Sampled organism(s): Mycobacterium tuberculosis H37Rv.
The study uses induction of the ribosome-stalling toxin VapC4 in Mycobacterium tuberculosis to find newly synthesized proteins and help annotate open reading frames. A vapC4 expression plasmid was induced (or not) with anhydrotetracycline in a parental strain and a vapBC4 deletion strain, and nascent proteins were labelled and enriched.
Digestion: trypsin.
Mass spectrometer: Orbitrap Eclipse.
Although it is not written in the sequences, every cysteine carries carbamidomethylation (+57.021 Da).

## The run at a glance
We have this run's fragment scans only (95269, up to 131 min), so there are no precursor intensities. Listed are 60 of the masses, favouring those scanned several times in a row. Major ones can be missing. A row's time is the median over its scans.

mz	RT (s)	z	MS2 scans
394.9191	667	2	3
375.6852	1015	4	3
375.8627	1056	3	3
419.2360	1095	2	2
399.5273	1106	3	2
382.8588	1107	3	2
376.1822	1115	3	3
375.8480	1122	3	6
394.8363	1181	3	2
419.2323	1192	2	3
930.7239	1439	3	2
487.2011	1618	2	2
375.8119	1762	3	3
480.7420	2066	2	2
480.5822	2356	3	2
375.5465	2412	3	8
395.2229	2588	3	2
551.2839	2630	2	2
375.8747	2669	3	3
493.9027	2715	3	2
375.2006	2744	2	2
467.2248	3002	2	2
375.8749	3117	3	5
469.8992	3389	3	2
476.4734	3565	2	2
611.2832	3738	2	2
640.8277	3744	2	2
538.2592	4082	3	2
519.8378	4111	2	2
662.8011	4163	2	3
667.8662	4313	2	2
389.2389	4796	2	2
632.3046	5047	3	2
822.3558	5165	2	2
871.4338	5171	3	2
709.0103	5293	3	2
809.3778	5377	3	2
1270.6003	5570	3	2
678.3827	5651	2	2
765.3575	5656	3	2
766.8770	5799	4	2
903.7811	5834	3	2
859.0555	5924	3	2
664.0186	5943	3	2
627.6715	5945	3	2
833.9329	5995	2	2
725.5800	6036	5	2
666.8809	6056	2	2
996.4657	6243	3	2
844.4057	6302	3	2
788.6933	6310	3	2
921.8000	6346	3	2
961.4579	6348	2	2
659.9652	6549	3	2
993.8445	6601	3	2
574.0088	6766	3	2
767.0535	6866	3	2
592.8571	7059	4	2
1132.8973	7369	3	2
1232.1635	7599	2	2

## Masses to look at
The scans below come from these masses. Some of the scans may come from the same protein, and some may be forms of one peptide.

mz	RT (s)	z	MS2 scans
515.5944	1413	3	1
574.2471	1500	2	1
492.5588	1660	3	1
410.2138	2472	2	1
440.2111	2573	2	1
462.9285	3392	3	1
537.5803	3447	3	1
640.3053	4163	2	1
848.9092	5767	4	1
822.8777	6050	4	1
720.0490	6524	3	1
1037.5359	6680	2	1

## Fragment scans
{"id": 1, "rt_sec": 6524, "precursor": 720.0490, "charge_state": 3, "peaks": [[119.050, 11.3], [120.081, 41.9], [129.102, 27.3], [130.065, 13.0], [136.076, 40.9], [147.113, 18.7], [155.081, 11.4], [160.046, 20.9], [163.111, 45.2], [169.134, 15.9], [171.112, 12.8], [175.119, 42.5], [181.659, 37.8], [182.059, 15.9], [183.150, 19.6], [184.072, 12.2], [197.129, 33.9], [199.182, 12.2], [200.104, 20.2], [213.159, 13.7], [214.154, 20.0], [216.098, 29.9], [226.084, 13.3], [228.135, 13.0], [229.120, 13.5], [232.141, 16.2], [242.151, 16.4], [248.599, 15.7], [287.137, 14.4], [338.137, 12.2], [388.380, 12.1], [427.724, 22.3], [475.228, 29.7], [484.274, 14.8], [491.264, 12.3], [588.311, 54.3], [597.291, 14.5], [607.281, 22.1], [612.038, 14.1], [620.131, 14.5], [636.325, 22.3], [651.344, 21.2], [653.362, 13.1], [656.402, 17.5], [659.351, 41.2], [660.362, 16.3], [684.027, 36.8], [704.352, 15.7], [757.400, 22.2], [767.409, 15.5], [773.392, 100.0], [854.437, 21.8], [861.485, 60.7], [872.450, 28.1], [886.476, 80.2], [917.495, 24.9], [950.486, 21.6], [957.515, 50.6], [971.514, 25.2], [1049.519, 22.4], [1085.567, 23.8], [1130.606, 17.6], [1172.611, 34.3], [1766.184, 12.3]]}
Leading candidate: QINTTLNSLSQALNALNEGR isolated at M+1 [confident]
Protein: Mce-family protein Mce1D (mce1D, O07416)
Annotated peaks: 175.119: y1, 232.141: y2, 475.228: y4, 588.311: y5, 659.351: y6, 773.392: y7, 886.476: y8, 957.515: y9, 1085.567: y10, 1172.611: y11, 242.151: b2, 872.450: b8, 653.362: b6-H2O, 767.409: b7-H2O, 854.437: b8-H2O, 214.154: a2, 287.137: int(SQA)

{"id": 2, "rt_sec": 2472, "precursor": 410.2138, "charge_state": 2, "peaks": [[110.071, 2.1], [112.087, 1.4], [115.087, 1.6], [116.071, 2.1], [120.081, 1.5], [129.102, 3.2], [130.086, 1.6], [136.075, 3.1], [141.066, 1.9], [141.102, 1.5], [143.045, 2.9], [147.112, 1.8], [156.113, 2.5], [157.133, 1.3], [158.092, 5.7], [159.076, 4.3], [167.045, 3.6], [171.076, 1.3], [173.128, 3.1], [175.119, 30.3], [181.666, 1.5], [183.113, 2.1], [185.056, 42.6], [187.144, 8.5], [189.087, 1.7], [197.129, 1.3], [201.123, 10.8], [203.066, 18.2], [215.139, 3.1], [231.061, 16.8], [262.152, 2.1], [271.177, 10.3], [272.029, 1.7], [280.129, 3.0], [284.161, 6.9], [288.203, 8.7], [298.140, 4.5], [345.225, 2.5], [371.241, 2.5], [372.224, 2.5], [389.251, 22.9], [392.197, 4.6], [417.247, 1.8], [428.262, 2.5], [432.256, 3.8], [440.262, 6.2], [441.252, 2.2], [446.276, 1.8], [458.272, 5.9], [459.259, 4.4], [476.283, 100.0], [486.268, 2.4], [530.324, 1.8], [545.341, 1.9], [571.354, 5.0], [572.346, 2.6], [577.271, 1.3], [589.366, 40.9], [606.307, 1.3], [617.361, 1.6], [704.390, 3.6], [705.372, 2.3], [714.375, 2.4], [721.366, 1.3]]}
Leading candidate: DDLSTIR [confident]
Protein: Ribosome-recycling factor (frr, P9WGY1)
Annotated peaks: 175.119: y1, 288.203: y2, 389.251: y3, 476.283: y4, 589.366: y5, 704.390: y6, 231.061: b2, 158.092: y1-NH3, 271.177: y2-NH3, 371.241: y3-H2O, 372.224: y3-NH3, 458.272: y4-H2O, 459.259: y4-NH3, 571.354: y5-H2O, 572.346: y5-NH3, 203.066: a2, 171.076: int(ST-H2O), 173.128: int(LS-CO), 183.113: int(LS-H2O), 187.144: int(TI-CO), 189.087: int(ST), 197.129: int(TI-H2O), 201.123: int(LS), 215.139: int(TI), 112.087: R-NH3 immonium

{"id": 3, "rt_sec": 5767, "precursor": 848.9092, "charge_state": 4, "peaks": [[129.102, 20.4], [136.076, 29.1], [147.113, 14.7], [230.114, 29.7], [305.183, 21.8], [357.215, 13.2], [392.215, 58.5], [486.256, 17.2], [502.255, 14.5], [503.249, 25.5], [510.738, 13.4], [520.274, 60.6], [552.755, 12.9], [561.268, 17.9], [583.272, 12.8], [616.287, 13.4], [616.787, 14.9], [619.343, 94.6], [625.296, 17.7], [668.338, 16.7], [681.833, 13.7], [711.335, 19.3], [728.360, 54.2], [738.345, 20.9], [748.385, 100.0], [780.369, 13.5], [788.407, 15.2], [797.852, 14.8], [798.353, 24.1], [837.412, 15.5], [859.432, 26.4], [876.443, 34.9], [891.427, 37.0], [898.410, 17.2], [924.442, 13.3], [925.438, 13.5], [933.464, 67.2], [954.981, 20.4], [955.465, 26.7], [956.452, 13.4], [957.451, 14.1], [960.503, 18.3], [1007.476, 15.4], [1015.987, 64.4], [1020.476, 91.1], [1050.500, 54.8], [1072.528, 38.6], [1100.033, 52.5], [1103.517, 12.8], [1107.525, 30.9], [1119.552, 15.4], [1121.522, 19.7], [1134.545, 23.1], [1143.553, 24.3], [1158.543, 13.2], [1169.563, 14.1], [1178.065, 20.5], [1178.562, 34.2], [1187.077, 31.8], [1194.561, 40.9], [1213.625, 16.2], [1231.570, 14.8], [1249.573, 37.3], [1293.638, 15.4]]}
Leading candidate: KDIENQYETQITQIEHEVSSSGQEVQSSAK [confident]
Protein: Keratin, type I cytoskeletal 9 (KRT9, P35527, Homo sapiens) (or a close relative), a common contaminant
Annotated peaks: 147.113: y1, 305.183: y3, 392.215: y4, 520.274: y5, 619.343: y6, 748.385: y7, 876.443: y8, 933.464: y9, 1107.525: y11, 1194.561: y12, 1293.638: y13, 780.369: y15++, 1015.987: y19++, 1072.528: y20++, 357.215: b3, 486.256: b4, 728.360: b6, 891.427: b7, 1020.476: b8, 510.738: b8++, 1121.522: b9, 561.268: b9++, 1249.573: b10, 625.296: b10++, 681.833: b11++, 1050.500: b17++, 1100.033: b18++, 1143.553: b19++, 1187.077: b20++, 925.438: b24+++, 129.102: y1-H2O, 503.249: y5-NH3, 956.452: y18-H2O++, 1007.476: y19-NH3++, 583.272: b5-NH3, 711.335: b6-NH3, 1103.517: b9-H2O, 552.755: b9-NH3++, 1231.570: b10-H2O, 616.287: b10-H2O++, 1134.545: b19-H2O++, 1178.065: b20-H2O++, 1178.562: b20-NH3++, 230.114: int(TQ), 136.076: Y immonium, 616.787: b10-H2O++ iso1

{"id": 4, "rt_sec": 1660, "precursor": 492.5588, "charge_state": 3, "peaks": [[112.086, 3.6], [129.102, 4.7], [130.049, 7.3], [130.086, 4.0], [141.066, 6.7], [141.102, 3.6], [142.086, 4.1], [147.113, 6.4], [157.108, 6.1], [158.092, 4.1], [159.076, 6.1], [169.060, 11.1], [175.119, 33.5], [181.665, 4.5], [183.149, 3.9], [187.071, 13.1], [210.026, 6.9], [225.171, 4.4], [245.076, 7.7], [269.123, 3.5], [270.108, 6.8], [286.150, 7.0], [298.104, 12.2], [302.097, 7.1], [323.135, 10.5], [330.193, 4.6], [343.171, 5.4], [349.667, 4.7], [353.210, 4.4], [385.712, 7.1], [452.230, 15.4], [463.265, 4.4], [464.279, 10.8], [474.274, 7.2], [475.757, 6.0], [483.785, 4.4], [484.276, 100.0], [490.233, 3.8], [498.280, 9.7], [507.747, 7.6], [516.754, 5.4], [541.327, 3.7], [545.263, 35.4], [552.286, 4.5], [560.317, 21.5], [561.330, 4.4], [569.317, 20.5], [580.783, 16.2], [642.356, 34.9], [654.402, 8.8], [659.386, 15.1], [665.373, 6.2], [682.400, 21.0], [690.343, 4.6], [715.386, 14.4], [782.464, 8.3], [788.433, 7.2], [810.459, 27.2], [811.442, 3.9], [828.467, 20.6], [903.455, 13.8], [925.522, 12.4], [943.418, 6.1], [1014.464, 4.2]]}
Leading candidate: EGEAGEDEVGRAEK [confident]
Protein: Ribosome-recycling factor (frr, P9WGY1)
Annotated peaks: 147.113: y1, 560.317: y5, 659.386: y6, 330.193: y6++, 788.433: y7, 903.455: y8, 452.230: y8++, 516.754: y9++, 545.263: y10++, 580.783: y11++, 187.071: b2, 129.102: y1-H2O, 130.086: y1-NH3, 642.356: y6-NH3, 385.712: y7-H2O++, 507.747: y9-H2O++, 169.060: b2-H2O, 298.104: b3-H2O, 159.076: a2, 302.097: int(GED), 112.086: R-NH3 immonium
Probably mixed in: RINNALQR, charge 2, m/z 492.79; its peaks: 175.119: y1, 498.280: b4, 569.317: b5, 682.400: b6, 715.386: y6, 810.459: b7, 828.467: y7

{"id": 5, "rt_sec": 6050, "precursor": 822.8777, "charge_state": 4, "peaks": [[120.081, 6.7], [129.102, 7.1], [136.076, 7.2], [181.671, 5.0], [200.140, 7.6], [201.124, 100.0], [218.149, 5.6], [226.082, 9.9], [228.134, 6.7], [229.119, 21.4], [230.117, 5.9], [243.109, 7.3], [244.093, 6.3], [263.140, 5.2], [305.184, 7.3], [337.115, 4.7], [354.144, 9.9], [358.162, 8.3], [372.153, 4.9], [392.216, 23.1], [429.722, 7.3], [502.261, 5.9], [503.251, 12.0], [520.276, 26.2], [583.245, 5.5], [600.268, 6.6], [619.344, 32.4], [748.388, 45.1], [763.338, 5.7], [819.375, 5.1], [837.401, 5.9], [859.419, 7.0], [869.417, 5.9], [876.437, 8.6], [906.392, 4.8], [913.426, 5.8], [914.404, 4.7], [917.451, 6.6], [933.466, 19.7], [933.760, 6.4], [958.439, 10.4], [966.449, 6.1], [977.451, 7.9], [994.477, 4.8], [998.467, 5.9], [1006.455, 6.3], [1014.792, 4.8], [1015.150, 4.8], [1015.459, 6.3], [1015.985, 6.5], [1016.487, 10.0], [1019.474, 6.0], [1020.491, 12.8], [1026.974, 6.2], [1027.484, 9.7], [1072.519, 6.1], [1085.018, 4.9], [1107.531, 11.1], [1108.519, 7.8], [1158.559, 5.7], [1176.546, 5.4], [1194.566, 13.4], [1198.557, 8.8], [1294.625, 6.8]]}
Relative to scan 3, the neutral mass is about 104.13 Da lighter. Shared peaks include that scan's y4, y5, y6, y7, y8, y9, y11 and y12.
Leading candidate: DIENQYETQITQIEHEVSSSGQEVQSSAK with an aluminium ion in place of three protons (+23.958 Da); the site is not settled [probable]
Protein: Keratin, type I cytoskeletal 9 (KRT9, P35527, Homo sapiens) (or a close relative), a common contaminant
Annotated peaks: 218.149: y2, 305.184: y3, 392.216: y4, 520.276: y5, 619.344: y6, 748.388: y7, 876.437: y8, 933.466: y9, 1020.491: y10, 1107.531: y11, 1194.566: y12, 913.426: y17++, 977.451: y18++, 229.119: b2, 358.162: b3, 600.268: b5, 763.338: b6, 129.102: y1-H2O, 200.140: y2-H2O, 502.261: y5-H2O, 503.251: y5-NH3, 859.419: y8-NH3, 429.722: y8-H2O++, 1176.546: y12-H2O, 583.245: b5-NH3, 201.124: a2, 226.082: int(EN-H2O), 228.134: int(VQ), 230.117: int(TQ), 243.109: int(NQ), 244.093: int(EN), 354.144: int(ENQ-H2O), 372.153: int(ENQ), 136.076: Y immonium

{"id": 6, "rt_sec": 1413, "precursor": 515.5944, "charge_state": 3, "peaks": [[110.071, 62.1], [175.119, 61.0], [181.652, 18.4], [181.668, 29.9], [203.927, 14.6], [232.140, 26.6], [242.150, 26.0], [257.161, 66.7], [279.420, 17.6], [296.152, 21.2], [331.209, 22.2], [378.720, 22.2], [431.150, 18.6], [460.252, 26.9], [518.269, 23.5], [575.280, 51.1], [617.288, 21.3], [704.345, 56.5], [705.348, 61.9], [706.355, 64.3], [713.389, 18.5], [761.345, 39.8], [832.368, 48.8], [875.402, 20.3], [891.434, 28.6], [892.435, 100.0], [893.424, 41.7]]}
Leading candidate: IRKEGEAGEDEVGR [confident]
Protein: Ribosome-recycling factor (frr, P9WGY1)
Annotated peaks: 175.119: y1, 232.140: y2, 331.209: y3, 460.252: y4, 575.280: y5, 761.345: y7, 832.368: y8, 713.389: b6

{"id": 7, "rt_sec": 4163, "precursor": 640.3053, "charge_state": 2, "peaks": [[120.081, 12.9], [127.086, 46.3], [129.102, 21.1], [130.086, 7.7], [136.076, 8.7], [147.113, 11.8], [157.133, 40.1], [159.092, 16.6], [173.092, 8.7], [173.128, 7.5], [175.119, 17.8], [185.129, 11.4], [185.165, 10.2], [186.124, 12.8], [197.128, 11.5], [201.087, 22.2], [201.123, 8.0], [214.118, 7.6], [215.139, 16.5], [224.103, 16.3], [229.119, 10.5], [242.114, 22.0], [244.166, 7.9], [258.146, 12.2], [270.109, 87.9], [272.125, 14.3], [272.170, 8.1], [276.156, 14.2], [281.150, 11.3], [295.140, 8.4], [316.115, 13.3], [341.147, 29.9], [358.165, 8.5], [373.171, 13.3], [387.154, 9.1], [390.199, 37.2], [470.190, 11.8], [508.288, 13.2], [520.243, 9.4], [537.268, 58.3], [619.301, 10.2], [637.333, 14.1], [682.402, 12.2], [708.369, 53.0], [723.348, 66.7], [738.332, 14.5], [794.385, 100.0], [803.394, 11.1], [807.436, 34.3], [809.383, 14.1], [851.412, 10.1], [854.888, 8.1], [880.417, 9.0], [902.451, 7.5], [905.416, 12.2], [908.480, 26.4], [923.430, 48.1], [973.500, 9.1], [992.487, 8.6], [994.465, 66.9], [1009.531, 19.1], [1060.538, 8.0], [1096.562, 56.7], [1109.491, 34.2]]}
Leading candidate: IDEALFDAEEK [probable]
Protein: Ribosome-recycling factor (frr, P9WGY1)
Annotated peaks: 147.113: y1, 276.156: y2, 738.332: y6, 851.412: y7, 229.119: b2, 358.165: b3, 129.102: y1-H2O, 130.086: y1-NH3, 258.146: y2-H2O, 201.123: a2, 120.081: F immonium
Probably mixed in: AISTTVAEAVYR, charge 2, m/z 640.85; its peaks: 175.119: y1, 185.129: b2, 508.288: y4, 637.333: y5, 708.369: y6, 807.436: y7, 908.480: y8, 1009.531: y9, 1096.562: y10

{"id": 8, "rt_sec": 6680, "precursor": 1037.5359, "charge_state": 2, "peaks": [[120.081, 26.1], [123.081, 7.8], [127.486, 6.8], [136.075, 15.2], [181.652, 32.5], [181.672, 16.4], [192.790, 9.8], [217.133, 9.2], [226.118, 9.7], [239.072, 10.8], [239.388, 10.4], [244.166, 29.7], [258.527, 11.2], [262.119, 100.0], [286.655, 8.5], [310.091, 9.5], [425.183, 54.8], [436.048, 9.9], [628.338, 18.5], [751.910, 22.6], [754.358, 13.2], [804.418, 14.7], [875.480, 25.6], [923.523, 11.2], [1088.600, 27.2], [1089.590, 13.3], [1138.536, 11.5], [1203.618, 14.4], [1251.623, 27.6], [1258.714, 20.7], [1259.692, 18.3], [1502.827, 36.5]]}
Leading candidate: FNYFPFGLNVASTASTLPK [probable]
Protein: Mce-family protein Mce1D (mce1D, O07416)
Annotated peaks: 244.166: y2, 875.480: y9, 1088.600: y11, 1258.714: y13, 1502.827: y15, 751.910: y15++, 262.119: b2, 425.183: b3, 120.081: F immonium, 136.075: Y immonium

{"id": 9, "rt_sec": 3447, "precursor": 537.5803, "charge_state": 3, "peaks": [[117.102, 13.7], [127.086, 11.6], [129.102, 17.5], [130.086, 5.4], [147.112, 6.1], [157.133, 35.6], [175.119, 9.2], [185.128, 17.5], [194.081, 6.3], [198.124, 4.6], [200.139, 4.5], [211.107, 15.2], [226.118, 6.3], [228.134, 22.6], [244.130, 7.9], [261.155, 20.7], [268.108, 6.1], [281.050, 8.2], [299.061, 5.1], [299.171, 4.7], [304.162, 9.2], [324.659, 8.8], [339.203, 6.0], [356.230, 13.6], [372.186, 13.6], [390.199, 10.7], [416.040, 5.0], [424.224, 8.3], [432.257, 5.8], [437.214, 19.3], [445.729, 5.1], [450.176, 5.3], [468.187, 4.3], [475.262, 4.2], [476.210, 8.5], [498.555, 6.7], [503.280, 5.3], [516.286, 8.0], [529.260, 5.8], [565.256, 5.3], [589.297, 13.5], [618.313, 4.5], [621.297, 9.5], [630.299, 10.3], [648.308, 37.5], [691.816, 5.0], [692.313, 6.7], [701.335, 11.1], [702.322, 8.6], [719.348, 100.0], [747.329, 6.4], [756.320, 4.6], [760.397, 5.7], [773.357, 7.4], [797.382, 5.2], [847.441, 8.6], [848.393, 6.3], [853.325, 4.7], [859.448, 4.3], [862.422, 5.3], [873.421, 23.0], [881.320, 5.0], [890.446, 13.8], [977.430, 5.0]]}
Leading candidate: unidentified

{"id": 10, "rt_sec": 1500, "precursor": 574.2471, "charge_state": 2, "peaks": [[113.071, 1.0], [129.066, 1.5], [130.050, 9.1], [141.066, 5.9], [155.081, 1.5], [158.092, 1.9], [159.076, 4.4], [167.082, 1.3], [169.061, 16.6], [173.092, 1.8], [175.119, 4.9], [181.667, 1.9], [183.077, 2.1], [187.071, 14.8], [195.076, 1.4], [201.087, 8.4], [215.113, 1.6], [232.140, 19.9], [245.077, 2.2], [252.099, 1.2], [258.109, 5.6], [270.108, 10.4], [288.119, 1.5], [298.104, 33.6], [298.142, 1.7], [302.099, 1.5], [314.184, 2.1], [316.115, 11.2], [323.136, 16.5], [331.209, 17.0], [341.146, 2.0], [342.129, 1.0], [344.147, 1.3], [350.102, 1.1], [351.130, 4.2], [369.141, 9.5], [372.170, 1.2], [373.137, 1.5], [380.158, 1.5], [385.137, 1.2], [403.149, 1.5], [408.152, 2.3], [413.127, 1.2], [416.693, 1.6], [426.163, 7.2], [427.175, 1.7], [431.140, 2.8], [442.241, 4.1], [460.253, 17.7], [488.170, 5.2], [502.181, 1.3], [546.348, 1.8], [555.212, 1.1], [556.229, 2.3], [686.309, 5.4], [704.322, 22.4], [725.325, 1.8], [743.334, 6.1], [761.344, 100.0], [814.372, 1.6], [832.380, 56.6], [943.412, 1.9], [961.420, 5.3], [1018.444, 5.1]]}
Compared with scan 4, the neutral mass is about 328.17 Da lighter. Shared peaks include scan 4's b2. Shifted by that mass, divided by the ion's charge: that scan's y5 to 232.140 (y2 here), y6 to 331.209 (y3 here), y7 to 460.253 (y4 here), y11++ to 416.693 (y8++ here).
Leading candidate: EGEAGEDEVGR [confident]
Protein: Ribosome-recycling factor (frr, P9WGY1)
Annotated peaks: 175.119: y1, 232.140: y2, 331.209: y3, 460.253: y4, 704.322: y6, 761.344: y7, 832.380: y8, 416.693: y8++, 961.420: y9, 1018.444: y10, 187.071: b2, 316.115: b3, 158.092: y1-NH3, 215.113: y2-NH3, 314.184: y3-NH3, 442.241: y4-H2O, 686.309: y6-H2O, 344.147: y6-NH3++, 743.334: y7-H2O, 372.170: y7-H2O++, 814.372: y8-H2O, 943.412: y9-H2O, 169.061: b2-H2O, 298.104: b3-H2O, 369.141: b4-H2O, 426.163: b5-H2O, 159.076: a2, 288.119: a3, 129.066: int(AG), 173.092: int(EA-CO), 183.077: int(EA-H2O), 201.087: int(EA), 245.077: int(ED), 258.109: int(GEA), 302.099: int(GED), 373.137: int(AGED), 431.140: int(GEDE)

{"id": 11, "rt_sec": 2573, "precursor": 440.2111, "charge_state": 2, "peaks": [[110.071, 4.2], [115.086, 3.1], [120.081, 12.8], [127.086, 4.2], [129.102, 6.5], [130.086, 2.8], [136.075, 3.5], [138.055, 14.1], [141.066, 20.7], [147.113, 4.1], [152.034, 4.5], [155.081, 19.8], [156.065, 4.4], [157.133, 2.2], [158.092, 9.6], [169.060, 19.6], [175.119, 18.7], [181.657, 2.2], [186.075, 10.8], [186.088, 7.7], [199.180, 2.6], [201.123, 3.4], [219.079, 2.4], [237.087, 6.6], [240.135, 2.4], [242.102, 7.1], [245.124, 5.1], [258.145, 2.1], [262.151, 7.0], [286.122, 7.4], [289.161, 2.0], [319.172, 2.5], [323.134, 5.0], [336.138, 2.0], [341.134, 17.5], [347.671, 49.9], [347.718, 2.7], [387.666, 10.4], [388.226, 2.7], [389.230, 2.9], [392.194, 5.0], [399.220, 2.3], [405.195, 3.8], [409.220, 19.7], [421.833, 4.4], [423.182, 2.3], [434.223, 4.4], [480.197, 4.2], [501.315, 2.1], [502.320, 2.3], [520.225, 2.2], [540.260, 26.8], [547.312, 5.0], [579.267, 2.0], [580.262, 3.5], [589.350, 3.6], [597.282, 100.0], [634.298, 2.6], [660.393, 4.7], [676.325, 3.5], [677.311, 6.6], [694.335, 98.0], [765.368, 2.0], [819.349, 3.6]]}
Leading candidate: ANPGMFSR [confident]
Protein: Ribosome-recycling factor (frr, P9WGY1)
Annotated peaks: 175.119: y1, 262.151: y2, 409.220: y3, 540.260: y4, 597.282: y5, 694.335: y6, 347.671: y6++, 186.088: b2, 245.124: y2-NH3, 392.194: y3-NH3, 579.267: y5-H2O, 676.325: y6-H2O, 677.311: y6-NH3, 169.060: b2-NH3, 323.134: b4-NH3, 158.092: a2, 127.086: int(PG-CO), 155.081: int(PG), 286.122: int(PGM), 336.138: int(GMF), 520.225: int(PGMFS), 120.081: F immonium

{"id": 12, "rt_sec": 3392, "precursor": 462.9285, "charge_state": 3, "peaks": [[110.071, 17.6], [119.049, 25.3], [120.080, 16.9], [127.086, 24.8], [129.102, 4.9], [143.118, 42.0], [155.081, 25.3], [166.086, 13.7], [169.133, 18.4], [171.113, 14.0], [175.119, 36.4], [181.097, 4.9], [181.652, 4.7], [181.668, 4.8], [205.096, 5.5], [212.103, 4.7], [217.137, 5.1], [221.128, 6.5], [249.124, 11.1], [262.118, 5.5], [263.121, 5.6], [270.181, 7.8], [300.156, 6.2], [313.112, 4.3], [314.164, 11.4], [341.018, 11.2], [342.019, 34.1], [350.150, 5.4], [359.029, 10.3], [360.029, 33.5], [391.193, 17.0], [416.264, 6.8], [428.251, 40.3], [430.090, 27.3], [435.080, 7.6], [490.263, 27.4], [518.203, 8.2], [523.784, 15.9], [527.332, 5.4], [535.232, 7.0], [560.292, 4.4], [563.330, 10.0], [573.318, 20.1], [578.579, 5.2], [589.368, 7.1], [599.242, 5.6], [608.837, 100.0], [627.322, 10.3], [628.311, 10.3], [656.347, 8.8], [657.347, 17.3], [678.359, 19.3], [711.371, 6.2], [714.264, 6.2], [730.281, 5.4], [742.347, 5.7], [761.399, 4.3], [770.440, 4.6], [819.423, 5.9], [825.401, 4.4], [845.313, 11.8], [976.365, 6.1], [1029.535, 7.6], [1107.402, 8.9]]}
Leading candidate: AVAVARDDLSTIR [confident]
Protein: Ribosome-recycling factor (frr, P9WGY1)
Annotated peaks: 175.119: y1, 589.368: y5, 819.423: y7, 523.784: y9++, 573.318: y10++, 608.837: y11++, 171.113: b2, 1029.535: y9-NH3, 391.193: b8-NH3++, 143.118: a2, 270.181: int(VAV)

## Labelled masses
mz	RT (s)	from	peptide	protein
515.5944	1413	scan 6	IRKEGEAGEDEVGR	frr
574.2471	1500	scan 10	EGEAGEDEVGR	frr
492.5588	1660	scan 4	EGEAGEDEVGRAEK	frr
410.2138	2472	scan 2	DDLSTIR	frr
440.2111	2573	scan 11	ANPGMFSR	frr
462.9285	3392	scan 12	AVAVARDDLSTIR	frr
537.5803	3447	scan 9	unknown	-
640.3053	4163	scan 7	IDEALFDAEEK	frr
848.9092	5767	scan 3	KDIENQYETQITQIEHEVSSSGQEVQSSAK	KRT9 of Homo sapiens (or a close relative), a contaminant
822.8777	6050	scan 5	DIENQYETQITQIEHEVSSSGQEVQSSAK with an aluminium ion in place of three protons (+23.958 Da); the site is not settled	KRT9 of Homo sapiens (or a close relative), a contaminant
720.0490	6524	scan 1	QINTTLNSLSQALNALNEGR isolated at M+1	mce1D
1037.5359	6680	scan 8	FNYFPFGLNVASTASTLPK	mce1D

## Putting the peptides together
- Scans 1 and 8: 2 peptides of Mce-family protein Mce1D (mce1D, O07416). These scans cover residues 187-206 and 372-390 of its 530 residues.
- Scans 2, 4, 6, 7, 10, 11 and 12: 7 peptides of Ribosome-recycling factor (frr, P9WGY1). These scans cover residues 2-12, 16-28, 32-39 and 142-158 of its 185 residues.
- Scans 3 and 5: 2 peptides of Keratin, type I cytoskeletal 9 (KRT9, P35527, Homo sapiens), a common contaminant. These scans cover residues 339-368 of its 623 residues.